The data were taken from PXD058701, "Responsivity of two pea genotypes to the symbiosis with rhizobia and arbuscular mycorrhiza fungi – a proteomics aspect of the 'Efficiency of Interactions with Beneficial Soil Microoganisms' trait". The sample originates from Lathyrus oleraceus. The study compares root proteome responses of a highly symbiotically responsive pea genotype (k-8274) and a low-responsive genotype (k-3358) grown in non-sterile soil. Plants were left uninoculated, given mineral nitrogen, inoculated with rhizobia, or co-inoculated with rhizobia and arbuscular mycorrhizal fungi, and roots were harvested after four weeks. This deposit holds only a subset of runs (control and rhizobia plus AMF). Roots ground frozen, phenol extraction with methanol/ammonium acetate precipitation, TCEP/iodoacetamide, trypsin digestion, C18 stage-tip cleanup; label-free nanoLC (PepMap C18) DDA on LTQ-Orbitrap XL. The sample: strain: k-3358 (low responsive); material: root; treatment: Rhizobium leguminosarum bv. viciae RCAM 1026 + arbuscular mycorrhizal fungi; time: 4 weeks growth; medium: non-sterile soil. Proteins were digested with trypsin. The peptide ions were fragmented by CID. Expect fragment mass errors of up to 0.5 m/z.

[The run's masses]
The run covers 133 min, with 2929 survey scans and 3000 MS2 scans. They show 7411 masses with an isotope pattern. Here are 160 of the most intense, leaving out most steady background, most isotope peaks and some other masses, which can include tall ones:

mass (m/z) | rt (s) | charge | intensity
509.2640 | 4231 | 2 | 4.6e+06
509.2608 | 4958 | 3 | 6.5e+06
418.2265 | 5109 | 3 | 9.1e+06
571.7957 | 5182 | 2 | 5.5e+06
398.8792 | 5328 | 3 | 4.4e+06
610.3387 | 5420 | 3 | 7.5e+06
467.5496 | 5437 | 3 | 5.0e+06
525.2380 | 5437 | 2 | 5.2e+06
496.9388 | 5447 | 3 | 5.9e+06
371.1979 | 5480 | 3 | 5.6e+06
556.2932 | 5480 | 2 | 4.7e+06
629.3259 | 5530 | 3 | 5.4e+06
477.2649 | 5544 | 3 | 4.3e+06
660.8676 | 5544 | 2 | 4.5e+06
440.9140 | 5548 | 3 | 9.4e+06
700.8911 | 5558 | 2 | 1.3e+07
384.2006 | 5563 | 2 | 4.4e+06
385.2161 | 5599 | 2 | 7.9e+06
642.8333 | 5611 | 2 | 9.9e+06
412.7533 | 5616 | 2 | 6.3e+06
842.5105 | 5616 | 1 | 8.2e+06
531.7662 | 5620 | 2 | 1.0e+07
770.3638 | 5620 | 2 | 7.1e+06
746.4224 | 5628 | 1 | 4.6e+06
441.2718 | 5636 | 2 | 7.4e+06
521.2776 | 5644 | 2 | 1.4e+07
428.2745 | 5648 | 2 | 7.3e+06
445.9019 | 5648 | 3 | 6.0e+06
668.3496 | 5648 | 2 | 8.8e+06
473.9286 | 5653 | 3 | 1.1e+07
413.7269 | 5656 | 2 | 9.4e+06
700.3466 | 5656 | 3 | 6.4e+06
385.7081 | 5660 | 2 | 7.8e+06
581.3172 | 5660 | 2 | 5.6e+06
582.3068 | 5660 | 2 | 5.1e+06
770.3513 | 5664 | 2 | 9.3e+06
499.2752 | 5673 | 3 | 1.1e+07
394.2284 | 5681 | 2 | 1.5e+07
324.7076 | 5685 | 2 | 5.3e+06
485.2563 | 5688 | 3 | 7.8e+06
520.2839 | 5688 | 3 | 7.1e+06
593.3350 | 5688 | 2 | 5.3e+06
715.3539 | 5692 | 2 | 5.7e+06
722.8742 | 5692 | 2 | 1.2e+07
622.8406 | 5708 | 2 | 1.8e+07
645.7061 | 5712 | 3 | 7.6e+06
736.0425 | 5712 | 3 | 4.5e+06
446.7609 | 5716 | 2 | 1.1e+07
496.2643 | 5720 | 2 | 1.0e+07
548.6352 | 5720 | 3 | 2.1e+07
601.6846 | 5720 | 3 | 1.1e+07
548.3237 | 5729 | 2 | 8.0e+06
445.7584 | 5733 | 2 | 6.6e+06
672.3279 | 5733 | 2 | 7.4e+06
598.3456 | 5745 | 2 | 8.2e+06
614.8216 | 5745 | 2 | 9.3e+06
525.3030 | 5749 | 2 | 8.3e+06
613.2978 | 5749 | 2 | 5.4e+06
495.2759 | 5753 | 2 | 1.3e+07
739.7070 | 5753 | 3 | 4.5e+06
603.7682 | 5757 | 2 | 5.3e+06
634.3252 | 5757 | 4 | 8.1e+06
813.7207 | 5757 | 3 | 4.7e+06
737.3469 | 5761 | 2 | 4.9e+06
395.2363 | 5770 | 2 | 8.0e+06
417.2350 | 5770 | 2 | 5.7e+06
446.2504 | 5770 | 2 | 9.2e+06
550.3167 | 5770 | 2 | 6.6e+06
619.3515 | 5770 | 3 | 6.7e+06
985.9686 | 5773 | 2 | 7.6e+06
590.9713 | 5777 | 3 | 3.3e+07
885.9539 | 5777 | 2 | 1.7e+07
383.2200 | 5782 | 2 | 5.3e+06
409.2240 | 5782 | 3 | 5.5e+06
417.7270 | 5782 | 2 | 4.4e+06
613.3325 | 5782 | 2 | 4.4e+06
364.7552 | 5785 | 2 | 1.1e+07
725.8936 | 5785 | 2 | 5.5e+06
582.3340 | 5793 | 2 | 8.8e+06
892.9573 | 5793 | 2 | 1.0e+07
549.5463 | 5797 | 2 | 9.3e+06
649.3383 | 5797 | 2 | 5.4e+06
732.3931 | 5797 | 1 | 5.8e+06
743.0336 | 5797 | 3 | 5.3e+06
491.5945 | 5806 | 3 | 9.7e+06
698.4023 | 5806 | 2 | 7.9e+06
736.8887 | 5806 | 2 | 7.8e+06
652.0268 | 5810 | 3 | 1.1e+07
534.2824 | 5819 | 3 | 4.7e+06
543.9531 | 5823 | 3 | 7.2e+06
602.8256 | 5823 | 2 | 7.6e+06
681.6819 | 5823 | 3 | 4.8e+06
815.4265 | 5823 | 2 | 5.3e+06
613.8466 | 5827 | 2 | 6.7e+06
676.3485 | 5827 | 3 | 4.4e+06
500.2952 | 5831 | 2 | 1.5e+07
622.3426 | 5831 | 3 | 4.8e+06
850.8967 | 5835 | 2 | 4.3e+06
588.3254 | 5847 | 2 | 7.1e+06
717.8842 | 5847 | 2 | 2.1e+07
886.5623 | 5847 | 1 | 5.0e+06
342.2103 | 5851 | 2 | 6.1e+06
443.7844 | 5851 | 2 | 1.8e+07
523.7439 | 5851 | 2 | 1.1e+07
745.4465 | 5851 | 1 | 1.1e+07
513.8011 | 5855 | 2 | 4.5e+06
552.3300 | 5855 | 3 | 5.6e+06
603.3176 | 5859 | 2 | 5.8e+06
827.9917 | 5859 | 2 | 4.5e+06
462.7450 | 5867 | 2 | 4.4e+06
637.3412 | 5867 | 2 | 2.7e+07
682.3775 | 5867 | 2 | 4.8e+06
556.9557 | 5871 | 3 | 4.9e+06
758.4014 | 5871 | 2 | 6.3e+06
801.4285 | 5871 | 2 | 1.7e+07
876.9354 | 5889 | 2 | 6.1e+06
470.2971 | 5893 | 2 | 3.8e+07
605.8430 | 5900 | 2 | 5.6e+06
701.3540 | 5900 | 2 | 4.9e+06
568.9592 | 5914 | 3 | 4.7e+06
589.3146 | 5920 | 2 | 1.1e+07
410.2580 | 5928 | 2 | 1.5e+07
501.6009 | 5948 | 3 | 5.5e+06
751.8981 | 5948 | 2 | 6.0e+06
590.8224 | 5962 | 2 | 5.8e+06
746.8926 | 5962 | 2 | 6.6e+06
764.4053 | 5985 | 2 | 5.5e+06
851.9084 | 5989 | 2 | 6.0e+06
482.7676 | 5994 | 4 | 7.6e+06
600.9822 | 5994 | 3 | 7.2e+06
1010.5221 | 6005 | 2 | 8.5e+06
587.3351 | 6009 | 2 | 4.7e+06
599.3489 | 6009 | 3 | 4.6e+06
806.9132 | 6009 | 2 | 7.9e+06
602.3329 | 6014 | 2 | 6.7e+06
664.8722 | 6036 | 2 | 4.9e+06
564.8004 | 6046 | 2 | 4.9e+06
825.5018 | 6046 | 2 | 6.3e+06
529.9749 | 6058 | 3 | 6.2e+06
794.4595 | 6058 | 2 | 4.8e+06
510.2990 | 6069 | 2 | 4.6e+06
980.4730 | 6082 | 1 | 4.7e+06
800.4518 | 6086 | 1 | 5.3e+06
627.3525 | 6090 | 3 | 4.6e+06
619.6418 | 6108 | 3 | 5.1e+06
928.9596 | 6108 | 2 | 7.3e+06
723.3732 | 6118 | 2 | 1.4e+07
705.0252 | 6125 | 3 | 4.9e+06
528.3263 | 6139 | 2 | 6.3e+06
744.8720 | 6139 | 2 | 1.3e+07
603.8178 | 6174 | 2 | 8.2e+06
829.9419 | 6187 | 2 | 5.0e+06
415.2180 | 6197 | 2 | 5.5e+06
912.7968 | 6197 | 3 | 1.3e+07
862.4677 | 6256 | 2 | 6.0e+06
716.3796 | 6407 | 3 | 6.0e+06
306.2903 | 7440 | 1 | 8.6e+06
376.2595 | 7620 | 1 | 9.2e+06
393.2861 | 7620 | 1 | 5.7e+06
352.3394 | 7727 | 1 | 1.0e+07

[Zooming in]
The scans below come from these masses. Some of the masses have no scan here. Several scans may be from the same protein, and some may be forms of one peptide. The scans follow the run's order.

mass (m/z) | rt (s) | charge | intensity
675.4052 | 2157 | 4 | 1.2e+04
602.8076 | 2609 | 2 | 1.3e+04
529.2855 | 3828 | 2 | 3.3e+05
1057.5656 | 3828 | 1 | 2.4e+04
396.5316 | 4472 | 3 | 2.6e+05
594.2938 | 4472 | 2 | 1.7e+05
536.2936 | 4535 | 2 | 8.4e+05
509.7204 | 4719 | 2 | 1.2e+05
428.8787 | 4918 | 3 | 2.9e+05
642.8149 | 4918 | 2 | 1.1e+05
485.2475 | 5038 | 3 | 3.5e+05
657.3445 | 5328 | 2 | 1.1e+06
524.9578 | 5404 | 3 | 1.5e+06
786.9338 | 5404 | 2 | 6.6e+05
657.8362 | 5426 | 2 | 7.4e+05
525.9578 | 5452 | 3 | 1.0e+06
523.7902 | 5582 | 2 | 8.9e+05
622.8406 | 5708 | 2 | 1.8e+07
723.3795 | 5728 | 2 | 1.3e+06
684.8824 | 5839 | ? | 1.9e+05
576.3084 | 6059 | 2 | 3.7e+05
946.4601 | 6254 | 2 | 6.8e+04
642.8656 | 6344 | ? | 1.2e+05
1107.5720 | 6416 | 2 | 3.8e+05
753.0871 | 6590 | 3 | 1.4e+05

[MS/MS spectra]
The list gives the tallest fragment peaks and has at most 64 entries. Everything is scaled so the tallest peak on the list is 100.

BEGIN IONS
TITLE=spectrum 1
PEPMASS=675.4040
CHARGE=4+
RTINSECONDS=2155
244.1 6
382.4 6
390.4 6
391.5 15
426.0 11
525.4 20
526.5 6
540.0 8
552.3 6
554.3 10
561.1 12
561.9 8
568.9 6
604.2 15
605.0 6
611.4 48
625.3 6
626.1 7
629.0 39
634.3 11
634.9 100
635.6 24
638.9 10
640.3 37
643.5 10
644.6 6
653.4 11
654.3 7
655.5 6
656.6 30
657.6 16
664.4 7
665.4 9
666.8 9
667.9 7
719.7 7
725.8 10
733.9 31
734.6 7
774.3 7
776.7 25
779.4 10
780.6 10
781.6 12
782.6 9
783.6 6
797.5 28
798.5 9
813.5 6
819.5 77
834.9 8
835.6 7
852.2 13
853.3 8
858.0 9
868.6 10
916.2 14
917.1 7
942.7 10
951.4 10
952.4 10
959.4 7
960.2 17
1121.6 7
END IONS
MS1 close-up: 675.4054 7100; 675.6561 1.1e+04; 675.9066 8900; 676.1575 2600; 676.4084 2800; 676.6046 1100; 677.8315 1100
Peaks accounted for: nothing assigned
Sequences that fit: no peptide assigned

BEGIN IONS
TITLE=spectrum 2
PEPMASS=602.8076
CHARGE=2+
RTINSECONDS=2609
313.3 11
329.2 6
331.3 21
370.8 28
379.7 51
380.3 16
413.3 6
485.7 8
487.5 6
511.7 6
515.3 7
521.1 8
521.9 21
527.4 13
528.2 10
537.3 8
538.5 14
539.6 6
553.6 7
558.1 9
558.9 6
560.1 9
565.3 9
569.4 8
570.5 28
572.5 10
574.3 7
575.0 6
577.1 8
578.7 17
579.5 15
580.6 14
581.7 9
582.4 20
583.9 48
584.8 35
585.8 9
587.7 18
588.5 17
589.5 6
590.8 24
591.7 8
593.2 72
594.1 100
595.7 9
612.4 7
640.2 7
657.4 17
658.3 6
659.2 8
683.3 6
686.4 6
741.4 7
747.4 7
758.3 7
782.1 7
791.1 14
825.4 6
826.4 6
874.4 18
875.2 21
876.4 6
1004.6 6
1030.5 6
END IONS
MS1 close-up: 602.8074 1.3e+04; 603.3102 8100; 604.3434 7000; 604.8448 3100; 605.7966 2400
Peaks accounted for: nothing assigned
Sequences that fit: unidentified

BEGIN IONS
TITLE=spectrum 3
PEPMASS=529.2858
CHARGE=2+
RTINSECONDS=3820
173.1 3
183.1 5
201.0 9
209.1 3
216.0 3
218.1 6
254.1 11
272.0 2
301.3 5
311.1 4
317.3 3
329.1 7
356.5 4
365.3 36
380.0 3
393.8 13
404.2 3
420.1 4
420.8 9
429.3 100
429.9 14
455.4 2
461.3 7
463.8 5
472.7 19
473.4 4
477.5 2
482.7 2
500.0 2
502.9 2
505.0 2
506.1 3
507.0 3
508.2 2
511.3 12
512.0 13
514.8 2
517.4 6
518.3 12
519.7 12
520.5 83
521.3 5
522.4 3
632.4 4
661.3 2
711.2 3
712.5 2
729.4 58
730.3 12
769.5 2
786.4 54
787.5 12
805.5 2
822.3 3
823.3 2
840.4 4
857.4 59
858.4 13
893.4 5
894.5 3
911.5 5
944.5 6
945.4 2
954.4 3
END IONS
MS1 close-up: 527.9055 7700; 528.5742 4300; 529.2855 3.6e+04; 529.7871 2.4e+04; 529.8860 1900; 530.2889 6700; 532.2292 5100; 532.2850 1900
Peaks accounted for:
ion	m/z
a2	173.1
b2-18	183.1
b2	201.0
y2	218.1
b3-18	254.1
a4	301.3
b4-18	311.1
y3	317.3
b4	329.1
y8^2	365.3
y9^2	393.8
y4	404.2
y10^2	429.3
y5	461.3
y11^2	472.7
y6	518.3
p-18^2	520.5
y7	632.4
y8	729.4
y8+i	730.3
y9	786.4
y9+i	787.5
y10	857.4
y10+i	858.4
b11-18	893.4
b11	911.5
y11	944.5
y11+i	945.4
Sequences that fit: {"LSAGPNGGSVAK": 0.99}

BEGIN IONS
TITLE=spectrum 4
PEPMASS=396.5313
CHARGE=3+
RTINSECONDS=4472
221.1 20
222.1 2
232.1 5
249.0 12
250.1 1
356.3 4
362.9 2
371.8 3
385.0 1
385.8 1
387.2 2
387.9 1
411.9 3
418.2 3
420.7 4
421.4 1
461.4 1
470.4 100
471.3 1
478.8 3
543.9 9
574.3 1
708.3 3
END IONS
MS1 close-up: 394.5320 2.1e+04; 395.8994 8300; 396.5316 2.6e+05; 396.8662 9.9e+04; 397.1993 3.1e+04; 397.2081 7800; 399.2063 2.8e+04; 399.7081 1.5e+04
Peaks accounted for:
ion	m/z
a2	221.1
y2	232.1
b2	249.0
y7^2	356.3
y10^3	362.9
y8-18^2	411.9
y4	418.2
y8^2	420.7
y9^2	470.4
b9^2	478.8
y10^2	543.9
y6	574.3
Sequences that fit: {"TFVEHGVADGR": 0.99}

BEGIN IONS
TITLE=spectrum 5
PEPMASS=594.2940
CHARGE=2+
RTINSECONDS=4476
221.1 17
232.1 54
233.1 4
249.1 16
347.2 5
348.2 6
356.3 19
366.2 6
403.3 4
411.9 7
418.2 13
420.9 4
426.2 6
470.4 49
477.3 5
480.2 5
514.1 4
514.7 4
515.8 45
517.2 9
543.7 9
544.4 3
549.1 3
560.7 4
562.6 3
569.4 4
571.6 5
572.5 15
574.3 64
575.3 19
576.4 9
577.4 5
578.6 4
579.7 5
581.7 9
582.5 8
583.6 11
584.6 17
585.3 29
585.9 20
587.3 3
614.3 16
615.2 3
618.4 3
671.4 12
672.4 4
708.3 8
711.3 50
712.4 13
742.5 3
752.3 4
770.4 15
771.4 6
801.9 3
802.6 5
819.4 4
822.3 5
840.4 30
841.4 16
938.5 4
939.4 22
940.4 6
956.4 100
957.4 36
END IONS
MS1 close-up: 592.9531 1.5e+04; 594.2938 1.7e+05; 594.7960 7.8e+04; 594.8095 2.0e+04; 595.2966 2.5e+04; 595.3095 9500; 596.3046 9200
Same neutral mass as scan 4, at another charge and at about the same time. Shared peaks include scan 4's b2, y2, y4, y6, y7^2, y9^2 and y10^2.
Peaks accounted for:
ion	m/z
a2	221.1
y2	232.1
b2	249.1
y3	347.2
b3	348.2
y7^2	356.3
y4	418.2
y9^2	470.4
b4	477.3
y5	517.2
y10^2	543.7
y6	574.3
y6+i	575.3
p-18^2	585.3
b5	614.3
b5+i	615.2
y7	711.3
y7+i	712.4
b7-18	752.3
b7	770.4
b7+i	771.4
y8-18	822.3
y8	840.4
b9-18	938.5
y9	939.4
y9+i	940.4
b9	956.4
b9+i	957.4
Sequences that fit: {"TFVEHGVADGR": 0.99}

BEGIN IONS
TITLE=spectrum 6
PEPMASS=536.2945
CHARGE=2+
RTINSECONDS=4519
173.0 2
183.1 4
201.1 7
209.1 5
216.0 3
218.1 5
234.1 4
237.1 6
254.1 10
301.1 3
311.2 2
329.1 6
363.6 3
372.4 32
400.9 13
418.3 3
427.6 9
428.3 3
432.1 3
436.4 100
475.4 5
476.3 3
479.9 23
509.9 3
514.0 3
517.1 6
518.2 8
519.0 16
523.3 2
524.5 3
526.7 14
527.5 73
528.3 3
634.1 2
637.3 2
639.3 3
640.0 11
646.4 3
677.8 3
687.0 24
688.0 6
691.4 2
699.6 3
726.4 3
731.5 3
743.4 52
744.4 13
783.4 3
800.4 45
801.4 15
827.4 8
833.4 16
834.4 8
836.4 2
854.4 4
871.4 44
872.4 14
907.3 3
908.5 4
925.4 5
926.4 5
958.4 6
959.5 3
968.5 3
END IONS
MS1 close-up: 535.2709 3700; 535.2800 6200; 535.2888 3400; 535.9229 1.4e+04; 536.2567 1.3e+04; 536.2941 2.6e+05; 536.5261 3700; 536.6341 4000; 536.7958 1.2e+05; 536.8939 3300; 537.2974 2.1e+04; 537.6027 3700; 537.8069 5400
Peaks accounted for:
ion	m/z
a2	173.0
b2-18	183.1
y2	218.1
b3-18	254.1
a4	301.1
b4-18	311.2
b4	329.1
y8^2	372.4
y9^2	400.9
y4	418.3
y10^2	436.4
y11^2	479.9
b6-17	523.3
p-18^2	527.5
b8-17	637.3
y7	646.4
y8-17	726.4
y8	743.4
y8+i	744.4
y9-17	783.4
y9	800.4
y9+i	801.4
b10-18	836.4
y10	871.4
y10+i	872.4
b11-17	908.5
b11	925.4
y11	958.4
y11+i	959.5
Sequences that fit: {"LSAGPNGGSIAK": 0.99}

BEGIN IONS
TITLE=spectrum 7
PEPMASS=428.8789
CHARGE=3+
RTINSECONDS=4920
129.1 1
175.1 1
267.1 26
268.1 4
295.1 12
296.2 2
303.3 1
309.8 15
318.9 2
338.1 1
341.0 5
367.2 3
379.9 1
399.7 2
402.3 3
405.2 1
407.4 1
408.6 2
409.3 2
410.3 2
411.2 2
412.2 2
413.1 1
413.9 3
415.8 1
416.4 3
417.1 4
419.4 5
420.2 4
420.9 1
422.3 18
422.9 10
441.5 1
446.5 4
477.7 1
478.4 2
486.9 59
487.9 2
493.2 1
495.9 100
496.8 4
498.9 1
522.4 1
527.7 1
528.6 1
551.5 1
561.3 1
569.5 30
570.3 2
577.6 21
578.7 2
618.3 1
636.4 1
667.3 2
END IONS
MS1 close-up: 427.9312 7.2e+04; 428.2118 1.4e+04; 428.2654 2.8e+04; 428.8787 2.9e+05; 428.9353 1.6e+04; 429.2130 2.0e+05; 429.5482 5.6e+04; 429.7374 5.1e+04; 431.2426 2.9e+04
Peaks accounted for:
ion	m/z
a2	267.1
b2	295.1
y5^2	309.8
y6^2	367.2
y3	402.3
y7-18^2	422.3
y8-18^2	486.9
y8^2	495.9
y9^2	569.5
b5	667.3
Sequences that fit: {"FFEQDSEVKR": 0.99}

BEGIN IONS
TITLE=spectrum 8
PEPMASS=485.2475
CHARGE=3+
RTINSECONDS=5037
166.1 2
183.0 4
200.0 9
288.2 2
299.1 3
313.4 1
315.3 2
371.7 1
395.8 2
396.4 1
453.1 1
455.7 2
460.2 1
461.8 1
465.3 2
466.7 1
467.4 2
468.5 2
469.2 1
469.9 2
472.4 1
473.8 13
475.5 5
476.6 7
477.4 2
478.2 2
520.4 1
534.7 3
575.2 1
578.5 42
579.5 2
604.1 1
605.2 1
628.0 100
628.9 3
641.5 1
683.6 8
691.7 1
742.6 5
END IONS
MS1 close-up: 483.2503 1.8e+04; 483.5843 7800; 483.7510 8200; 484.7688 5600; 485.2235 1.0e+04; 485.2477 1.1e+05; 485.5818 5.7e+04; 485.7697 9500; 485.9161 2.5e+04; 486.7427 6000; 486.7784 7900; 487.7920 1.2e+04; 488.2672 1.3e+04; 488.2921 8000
Peaks accounted for:
ion	m/z
b2-17	183.0
b2	200.0
y2	288.2
b3	299.1
y7^2	395.8
y9^2	534.7
y10^2	578.5
y11^2	628.0
y12-17^2	683.6
Sequences that fit: {"AQVSYDSASKELR": 0.99}

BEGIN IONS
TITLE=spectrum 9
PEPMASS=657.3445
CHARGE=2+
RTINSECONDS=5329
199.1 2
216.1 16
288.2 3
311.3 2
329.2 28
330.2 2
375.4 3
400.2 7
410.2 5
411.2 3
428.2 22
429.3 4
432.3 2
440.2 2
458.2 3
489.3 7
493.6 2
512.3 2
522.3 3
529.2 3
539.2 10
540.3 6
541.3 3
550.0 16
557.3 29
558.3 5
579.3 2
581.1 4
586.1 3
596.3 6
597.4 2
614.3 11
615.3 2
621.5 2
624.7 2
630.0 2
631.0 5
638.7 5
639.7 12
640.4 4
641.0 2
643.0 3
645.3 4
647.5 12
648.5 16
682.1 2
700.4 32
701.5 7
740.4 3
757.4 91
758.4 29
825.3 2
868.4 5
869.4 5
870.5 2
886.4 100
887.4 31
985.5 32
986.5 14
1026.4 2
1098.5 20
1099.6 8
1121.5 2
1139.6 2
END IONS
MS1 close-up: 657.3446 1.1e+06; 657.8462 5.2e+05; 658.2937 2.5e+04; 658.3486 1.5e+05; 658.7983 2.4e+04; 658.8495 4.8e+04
Peaks accounted for:
ion	m/z
b2-17	199.1
b2	216.1
y2	288.2
b3	329.2
a4	400.2
b4-18	410.2
b4	428.2
b4+i	429.3
y4	432.3
y5	489.3
a5	529.2
b5-18	539.2
y11^2	550.0
b5	557.3
b5+i	558.3
b6-18	596.3
b6	614.3
b6+i	615.3
p-18^2	648.5
y7	700.4
y7+i	701.5
y8-17	740.4
y8	757.4
y8+i	758.4
b8	825.3
y9-18	868.4
y9-17	869.4
y9-17+i	870.5
y9	886.4
y9+i	887.4
y10	985.5
y10+i	986.5
b11	1026.4
y11	1098.5
y11+i	1099.6
b12	1139.6
Sequences that fit: {"SQLVEGPNGGSIR": 0.99}

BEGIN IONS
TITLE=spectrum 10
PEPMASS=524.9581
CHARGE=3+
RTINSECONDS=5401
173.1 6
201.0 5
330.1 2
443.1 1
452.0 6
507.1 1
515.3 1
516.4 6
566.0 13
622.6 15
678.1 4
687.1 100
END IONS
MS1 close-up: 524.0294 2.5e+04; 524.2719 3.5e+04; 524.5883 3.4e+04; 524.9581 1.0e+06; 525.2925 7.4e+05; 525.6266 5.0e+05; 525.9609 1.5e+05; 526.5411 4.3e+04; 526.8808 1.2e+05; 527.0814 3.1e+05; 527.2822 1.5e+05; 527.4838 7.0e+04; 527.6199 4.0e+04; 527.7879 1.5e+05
Peaks accounted for:
ion	m/z
a2	173.1
b2	201.0
b3	330.1
b4	443.1
y10^2	452.0
y11^2	516.4
y12^2	566.0
y13^2	622.6
y14^2	687.1
Sequences that fit: {"SIEIVEGNGGAGTIKK": 0.90}

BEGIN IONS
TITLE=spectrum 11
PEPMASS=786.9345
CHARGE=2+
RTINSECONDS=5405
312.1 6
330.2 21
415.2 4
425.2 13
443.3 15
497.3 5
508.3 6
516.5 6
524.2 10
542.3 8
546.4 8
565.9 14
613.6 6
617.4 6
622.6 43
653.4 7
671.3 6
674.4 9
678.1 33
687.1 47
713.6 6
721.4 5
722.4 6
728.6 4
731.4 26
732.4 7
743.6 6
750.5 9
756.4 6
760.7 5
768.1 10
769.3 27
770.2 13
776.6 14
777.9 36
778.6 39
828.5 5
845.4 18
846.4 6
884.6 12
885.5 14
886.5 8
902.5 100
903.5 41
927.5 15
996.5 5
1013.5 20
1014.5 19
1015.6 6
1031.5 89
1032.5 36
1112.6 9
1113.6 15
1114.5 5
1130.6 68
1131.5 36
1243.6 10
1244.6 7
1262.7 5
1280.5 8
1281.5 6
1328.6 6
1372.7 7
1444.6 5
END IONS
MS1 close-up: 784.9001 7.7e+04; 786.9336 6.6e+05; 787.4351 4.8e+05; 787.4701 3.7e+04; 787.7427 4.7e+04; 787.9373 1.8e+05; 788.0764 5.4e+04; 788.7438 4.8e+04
The same neutral mass as scan 10, in a different charge state and at about the same time. The peaks in common include scan 10's b3, b4, y12^2, y13^2 and y14^2.
Peaks accounted for:
ion	m/z
b3-18	312.1
b3	330.2
a4	415.2
b4-18	425.2
b4	443.3
b5-18	524.2
b5	542.3
y5	546.4
y12^2	565.9
y6	617.4
y13^2	622.6
b6-18	653.4
b6	671.3
y7	674.4
y14^2	687.1
y8	731.4
y8+i	732.4
y15^2	743.6
p-18^2	777.9
y9-17	828.5
y9	845.4
y9+i	846.4
y10-17	885.5
y10-17+i	886.5
y10	902.5
y10+i	903.5
y11-18	1013.5
y11	1031.5
y11+i	1032.5
y12-18	1112.6
y12-17	1113.6
y12-17+i	1114.5
y12	1130.6
y12+i	1131.5
y13	1243.6
y13+i	1244.6
b14-18	1280.5
y14	1372.7
Sequences that fit: {"SIEIVEGNGGAGTIKK": 0.99}

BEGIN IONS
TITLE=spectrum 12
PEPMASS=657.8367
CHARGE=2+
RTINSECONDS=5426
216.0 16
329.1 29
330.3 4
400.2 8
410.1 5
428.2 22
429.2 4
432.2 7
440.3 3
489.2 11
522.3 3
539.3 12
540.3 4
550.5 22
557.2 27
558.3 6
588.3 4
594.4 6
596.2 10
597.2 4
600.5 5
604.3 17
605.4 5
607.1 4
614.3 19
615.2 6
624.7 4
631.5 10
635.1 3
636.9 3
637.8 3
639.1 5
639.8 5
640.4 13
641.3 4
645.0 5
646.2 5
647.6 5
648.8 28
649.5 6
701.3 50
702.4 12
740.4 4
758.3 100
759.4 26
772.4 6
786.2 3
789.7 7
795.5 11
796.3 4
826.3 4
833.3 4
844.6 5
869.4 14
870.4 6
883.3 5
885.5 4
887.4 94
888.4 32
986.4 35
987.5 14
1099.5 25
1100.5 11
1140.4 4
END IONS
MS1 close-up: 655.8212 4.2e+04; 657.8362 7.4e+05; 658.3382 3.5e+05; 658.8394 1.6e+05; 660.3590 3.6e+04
Compared with scan 9, this peptide measures about 0.98 Da heavier. Recurring here: that scan's b2, b3, b4, b5, b6, y4, y5 and y11^2.
Peaks accounted for:
ion	m/z
b2	216.0
b3	329.1
a4	400.2
b4-18	410.1
b4	428.2
b4+i	429.2
y4	432.2
y5	489.2
b5-18	539.3
y11^2	550.5
b5	557.2
b5+i	558.3
b6-18	596.2
y6	604.3
y6+i	605.4
b6	614.3
b6+i	615.2
p-18^2	648.8
y7	701.3
y7+i	702.4
y8-18	740.4
y8	758.3
y8+i	759.4
b8	826.3
y9-18	869.4
b9	883.3
y9	887.4
y9+i	888.4
y10	986.4
y10+i	987.5
y11	1099.5
y11+i	1100.5
b12	1140.4
Sequences that fit: {"SQLVEGPN(deam)GGSIR": 0.98}

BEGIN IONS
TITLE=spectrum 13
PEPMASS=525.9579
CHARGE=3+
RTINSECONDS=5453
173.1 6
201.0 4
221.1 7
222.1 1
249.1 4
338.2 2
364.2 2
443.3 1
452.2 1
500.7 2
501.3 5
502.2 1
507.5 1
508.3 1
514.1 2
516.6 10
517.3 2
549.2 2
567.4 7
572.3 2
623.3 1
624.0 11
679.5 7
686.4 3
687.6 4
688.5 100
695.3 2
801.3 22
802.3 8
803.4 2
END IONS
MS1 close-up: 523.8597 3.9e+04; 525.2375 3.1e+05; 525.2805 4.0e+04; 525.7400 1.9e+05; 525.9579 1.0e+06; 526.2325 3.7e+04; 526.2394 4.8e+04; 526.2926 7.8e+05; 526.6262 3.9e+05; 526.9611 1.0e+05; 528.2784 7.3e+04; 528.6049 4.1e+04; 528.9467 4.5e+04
Peaks accounted for:
ion	m/z
a2	173.1
b2	201.0
y11^2	516.6
y12^2	567.4
y13^2	624.0
y14-18^2	679.5
y7 or y14^2	688.5
Sequences that fit: {"SIELTEGTGAAGTIKK": 0.90}

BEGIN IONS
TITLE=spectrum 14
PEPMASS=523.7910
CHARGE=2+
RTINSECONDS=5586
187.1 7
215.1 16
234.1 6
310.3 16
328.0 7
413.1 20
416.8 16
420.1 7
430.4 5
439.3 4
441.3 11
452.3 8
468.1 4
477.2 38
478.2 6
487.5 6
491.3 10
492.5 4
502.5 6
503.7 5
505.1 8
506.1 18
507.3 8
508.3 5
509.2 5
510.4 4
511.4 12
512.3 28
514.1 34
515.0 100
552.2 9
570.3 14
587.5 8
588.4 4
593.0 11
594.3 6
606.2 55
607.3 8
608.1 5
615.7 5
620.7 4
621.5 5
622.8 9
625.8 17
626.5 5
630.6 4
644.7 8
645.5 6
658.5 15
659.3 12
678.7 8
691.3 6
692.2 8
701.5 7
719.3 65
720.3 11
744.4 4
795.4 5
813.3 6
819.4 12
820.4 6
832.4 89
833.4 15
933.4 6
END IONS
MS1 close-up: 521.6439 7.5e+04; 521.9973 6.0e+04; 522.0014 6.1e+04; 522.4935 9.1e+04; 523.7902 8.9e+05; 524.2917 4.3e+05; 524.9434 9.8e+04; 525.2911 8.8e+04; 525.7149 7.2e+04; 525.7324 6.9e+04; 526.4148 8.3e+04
Peaks accounted for:
ion	m/z
a2	187.1
b2	215.1
y2	234.1
b3-18	310.3
y8^2	416.8
y4	420.1
b4	441.3
y5	477.2
y5+i	478.2
p-18^2	515.0
b5-18	552.2
b5	570.3
y6	606.2
y6+i	607.3
y7	719.3
y7+i	720.3
b8-18	795.4
b8	813.3
y8	832.4
y8+i	833.4
y9	933.4
Sequences that fit: {"LTIIEGGESK": 0.99}

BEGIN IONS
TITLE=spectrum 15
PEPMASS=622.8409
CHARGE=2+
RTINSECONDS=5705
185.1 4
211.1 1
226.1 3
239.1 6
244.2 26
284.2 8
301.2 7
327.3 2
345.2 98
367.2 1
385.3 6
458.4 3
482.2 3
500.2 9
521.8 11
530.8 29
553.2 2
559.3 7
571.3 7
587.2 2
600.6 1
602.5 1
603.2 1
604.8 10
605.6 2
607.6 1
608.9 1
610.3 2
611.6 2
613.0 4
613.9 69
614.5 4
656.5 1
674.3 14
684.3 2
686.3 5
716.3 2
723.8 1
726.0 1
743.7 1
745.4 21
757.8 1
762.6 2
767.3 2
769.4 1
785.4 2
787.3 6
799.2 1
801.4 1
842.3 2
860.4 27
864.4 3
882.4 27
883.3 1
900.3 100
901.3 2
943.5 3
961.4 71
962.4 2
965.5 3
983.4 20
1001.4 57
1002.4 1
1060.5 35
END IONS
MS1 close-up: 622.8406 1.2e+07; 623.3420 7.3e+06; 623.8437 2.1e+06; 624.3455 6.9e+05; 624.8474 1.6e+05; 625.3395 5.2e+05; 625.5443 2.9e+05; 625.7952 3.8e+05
Peaks accounted for:
ion	m/z
b2	185.1
y2-18	226.1
y2	244.2
b3	284.2
y3	345.2
b4	385.3
y4	458.4
b5-18	482.2
b5	500.2
y10-18^2	521.8
y10^2	530.8
b6-18	553.2
y5	559.3
b6	571.3
p-18^2	613.9
y6	674.3
b7	686.3
y7	745.4
b8	787.3
y8	860.4
b9-18	882.4
b9-18+i	883.3
b9	900.3
b9+i	901.3
y9-18	943.5
y9	961.4
y9+i	962.4
b10-18	983.4
b10	1001.4
b10+i	1002.4
y10	1060.5
Sequences that fit: {"ALVTDADTLTPK": 0.99}

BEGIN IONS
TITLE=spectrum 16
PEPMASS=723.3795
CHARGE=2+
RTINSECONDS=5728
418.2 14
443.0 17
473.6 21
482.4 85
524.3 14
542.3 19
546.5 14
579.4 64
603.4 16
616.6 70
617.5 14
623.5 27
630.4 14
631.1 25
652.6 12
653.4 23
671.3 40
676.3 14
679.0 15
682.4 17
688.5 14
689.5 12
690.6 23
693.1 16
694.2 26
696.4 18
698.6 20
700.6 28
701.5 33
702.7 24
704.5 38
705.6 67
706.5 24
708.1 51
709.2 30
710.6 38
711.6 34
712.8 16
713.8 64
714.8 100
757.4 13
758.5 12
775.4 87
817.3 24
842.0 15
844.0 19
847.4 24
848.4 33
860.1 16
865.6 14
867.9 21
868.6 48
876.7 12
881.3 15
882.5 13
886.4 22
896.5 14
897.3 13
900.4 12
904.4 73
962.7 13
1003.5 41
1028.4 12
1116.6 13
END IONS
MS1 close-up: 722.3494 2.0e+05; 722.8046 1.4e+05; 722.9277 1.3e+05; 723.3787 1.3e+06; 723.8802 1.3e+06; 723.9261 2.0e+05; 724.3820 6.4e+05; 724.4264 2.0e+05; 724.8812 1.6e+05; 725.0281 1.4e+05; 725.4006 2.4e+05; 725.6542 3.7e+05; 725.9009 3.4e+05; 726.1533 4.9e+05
Against scan 11, this peptide measures about 127.11 Da lighter. Shared peaks include that scan's b4, b5 and b6. Shifted by that mass, divided by the ion's charge: that scan's y10 to 775.4 (y9 here), y11 to 904.4 (y10 here), y12 to 1003.5 (y11 here), y13 to 1116.6 (y12 here), y14^2 to 623.5 (y13^2 here).
Peaks accounted for:
ion	m/z
y4	418.2
b4	443.0
b5-18	524.3
b5	542.3
y7	603.4
y13^2	623.5
b6-18	653.4
b6	671.3
y9	775.4
y10-18	886.4
b9	900.4
y10	904.4
y11	1003.5
b11	1028.4
y12	1116.6
Sequences that fit: {"SIEIVEGN(deam)GGAGTIK": 0.95}

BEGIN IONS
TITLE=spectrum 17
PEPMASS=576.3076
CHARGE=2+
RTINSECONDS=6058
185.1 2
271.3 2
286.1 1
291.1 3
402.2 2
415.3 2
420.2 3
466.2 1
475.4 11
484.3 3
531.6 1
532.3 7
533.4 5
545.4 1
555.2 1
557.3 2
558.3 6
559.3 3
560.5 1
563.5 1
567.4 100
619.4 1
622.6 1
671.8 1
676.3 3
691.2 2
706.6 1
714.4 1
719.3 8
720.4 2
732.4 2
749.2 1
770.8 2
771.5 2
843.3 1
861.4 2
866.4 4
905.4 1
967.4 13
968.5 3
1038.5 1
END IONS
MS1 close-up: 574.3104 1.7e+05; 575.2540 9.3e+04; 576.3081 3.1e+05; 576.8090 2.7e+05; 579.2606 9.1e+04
Peaks accounted for:
ion	m/z
y3	291.1
y4	420.2
y8-18^2	475.4
y8^2	484.3
p-18^2	567.4
y6	719.3
y6+i	720.4
b6	732.4
b7	861.4
y7	866.4
y8	967.4
y8+i	968.5
Sequences that fit: {"IATFWIESGK": 0.99}

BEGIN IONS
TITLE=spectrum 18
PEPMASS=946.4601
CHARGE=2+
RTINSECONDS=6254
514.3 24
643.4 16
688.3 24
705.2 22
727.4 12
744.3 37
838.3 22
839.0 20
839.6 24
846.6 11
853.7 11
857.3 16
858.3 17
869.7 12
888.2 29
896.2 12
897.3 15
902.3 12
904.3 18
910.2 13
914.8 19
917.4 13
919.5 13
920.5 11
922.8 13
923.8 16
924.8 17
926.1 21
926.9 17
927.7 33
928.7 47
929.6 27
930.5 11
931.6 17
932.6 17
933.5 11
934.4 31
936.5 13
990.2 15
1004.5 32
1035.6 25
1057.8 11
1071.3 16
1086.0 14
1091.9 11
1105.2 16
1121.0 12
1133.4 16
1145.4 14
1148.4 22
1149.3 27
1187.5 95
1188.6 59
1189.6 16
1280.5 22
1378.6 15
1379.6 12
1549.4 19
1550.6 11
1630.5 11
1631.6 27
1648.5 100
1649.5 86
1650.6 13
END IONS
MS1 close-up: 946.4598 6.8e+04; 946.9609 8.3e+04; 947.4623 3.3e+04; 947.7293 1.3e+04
Peaks accounted for:
ion	m/z
y5	514.3
y6	643.4
y7	744.3
y8	857.3
b7	888.2
y9	1004.5
y10	1133.4
b9	1148.4
y11	1280.5
b11	1378.6
b11+i	1379.6
b13	1549.4
b14-17	1631.6
b14	1648.5
b14+i	1649.5
Sequences that fit: {"YAVYDFEFITEGNVPK": 0.99}

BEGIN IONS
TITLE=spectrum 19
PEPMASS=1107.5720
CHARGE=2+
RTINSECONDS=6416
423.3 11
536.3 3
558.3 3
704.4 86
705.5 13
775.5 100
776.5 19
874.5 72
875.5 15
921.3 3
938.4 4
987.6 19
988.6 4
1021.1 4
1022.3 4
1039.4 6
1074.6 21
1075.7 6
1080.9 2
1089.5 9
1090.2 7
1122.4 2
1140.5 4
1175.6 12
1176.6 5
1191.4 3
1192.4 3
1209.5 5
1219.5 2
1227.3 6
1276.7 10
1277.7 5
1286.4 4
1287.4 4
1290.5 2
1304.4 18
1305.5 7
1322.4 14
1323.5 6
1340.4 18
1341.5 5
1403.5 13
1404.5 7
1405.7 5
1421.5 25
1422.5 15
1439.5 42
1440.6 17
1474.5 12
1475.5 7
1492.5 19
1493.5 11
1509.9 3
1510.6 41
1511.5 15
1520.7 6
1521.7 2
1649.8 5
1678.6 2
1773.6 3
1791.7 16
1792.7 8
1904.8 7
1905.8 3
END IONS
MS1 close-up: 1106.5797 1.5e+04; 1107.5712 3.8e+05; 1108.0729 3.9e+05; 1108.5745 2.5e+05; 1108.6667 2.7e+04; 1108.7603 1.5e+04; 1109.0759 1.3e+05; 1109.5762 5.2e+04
Peaks accounted for:
ion	m/z
y3	423.3
y4	536.3
y6	704.4
y6+i	705.5
y7	775.5
y7+i	776.5
y8	874.5
y8+i	875.5
b8-17	921.3
b8	938.4
y9	987.6
y9+i	988.6
b9	1039.4
y10	1074.6
y10+i	1075.7
b10-18	1122.4
b10	1140.5
y11	1175.6
y11+i	1176.6
b11-18	1209.5
b11	1227.3
y12	1276.7
y12+i	1277.7
b12-18	1322.4
b12	1340.4
b12+i	1341.5
b13-18	1421.5
b13-18+i	1422.5
b13	1439.5
b13+i	1440.6
b14-18	1492.5
b14-18+i	1493.5
b14	1510.6
b14+i	1511.5
y14	1520.7
y14+i	1521.7
y15	1649.8
b16	1678.6
b17	1791.7
b17+i	1792.7
b18	1904.8
b18+i	1905.8
Sequences that fit: {"GVFNFEDETTSIVAPAILYK": 0.99}

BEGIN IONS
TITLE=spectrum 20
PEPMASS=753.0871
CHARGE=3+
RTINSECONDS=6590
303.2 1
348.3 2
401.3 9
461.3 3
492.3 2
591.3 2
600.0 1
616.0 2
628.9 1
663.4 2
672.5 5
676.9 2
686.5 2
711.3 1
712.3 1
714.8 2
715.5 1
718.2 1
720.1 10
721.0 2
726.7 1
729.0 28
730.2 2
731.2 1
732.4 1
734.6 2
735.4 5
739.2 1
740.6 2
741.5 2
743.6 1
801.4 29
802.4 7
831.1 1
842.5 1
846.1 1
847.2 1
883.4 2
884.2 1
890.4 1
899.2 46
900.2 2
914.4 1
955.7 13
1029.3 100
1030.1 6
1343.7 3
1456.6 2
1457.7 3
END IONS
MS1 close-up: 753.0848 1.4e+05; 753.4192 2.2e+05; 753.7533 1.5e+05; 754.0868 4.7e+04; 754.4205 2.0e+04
Peaks accounted for:
ion	m/z
b3	348.3
y7^2	401.3
b4	461.3
y5	591.3
b12-18^2	663.4
b12^2	672.5
b13-18^2	720.1
b13^2	729.0
y7	801.4
y7+i	802.4
y16^2	899.2
y17^2	955.7
y18^2	1029.3
b12	1343.7
Sequences that fit: {"SIFLPFLSTSHIIPLVDMAR": 0.99}

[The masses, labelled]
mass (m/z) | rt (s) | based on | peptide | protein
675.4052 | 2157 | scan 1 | unknown | -
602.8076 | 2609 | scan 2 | unknown | -
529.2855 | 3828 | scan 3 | LSAGPNGGSVAK | a variant or close relative of Disease resistance response protein Pi176 (P13239)
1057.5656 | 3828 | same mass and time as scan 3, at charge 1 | LSAGPNGGSVAK | a variant or close relative of Disease resistance response protein Pi176 (P13239)
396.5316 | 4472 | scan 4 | TFVEHGVADGR | monodehydroascorbate reductase (NADH) (A0A9D4ZSE2)
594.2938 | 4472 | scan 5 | TFVEHGVADGR | monodehydroascorbate reductase (NADH) (A0A9D4ZSE2)
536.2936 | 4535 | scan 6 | LSAGPNGGSIAK | Disease resistance response protein Pi176 (P13239) (or a close relative)
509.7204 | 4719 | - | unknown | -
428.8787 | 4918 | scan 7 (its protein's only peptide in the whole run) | FFEQDSEVKR | Fe2OG dioxygenase domain-containing protein (A0A9D4XMC0) (rests on one peptide)
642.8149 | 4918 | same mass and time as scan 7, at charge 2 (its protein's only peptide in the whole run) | FFEQDSEVKR | Fe2OG dioxygenase domain-containing protein (A0A9D4XMC0) (rests on one peptide)
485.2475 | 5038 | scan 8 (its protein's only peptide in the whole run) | AQVSYDSASKELR | Legume lectin domain-containing protein (A0A9D4YE59) (rests on one peptide)
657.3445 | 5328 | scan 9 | SQLVEGPNGGSIR | Pathoproteinsis- protein 10 (A0A9D5BMI6)
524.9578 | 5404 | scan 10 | SIEIVEGNGGAGTIKK | Disease resistance response protein Pi176 (P13239) (or a close relative)
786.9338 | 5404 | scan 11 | SIEIVEGNGGAGTIKK | Disease resistance response protein Pi176 (P13239) (or a close relative)
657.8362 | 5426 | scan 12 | SQLVEGPN(deam)GGSIR | Pathoproteinsis- protein 10 (A0A9D5BMI6)
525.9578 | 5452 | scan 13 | SIELTEGTGAAGTIKK | Pathoproteinsis- protein 10 (A0A9D5BMI6)
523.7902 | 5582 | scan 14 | LTIIEGGESK | Pathoproteinsis- protein 10 (A0A9D5BMI6)
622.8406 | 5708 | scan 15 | ALVTDADTLTPK | Disease resistance response protein Pi176 (P13239)
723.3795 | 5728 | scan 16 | SIEIVEGN(deam)GGAGTIK | Disease resistance response protein Pi176 (P13239) (or a close relative)
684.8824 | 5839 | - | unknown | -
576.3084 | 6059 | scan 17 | IATFWIESGK | monodehydroascorbate reductase (NADH) (A0A9D4ZSE2)
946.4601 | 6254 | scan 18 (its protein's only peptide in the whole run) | YAVYDFEFITEGNVPK | Actin-depolymerizing factor 3 (A0A9D4VK68) (rests on one peptide)
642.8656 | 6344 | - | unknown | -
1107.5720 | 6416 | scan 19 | GVFNFEDETTSIVAPAILYK | a variant or close relative of Disease resistance response protein Pi176 (P13239)
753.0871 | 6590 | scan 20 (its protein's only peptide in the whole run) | SIFLPFLSTSHIIPLVDMAR | Glycosyltransferase (A0A9D5BCQ5) (rests on one peptide)

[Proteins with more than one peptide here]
- Scans 3, 6, 10, 11, 15, 16 and 19: 6 peptides of Disease resistance response protein Pi176 (P13239) or of its close relatives.
- Scans 4, 5 and 17: 2 peptides of monodehydroascorbate reductase (NADH) (KIW84_070820, A0A9D4ZSE2). These scans cover residues 72-82 and 429-438 of its 491 residues.
- Scans 9, 12, 13 and 14: 3 peptides of Pathoproteinsis- protein 10 (KIW84_014349, A0A9D5BMI6). These scans cover residues 40-65 and 102-114 of its 157 residues.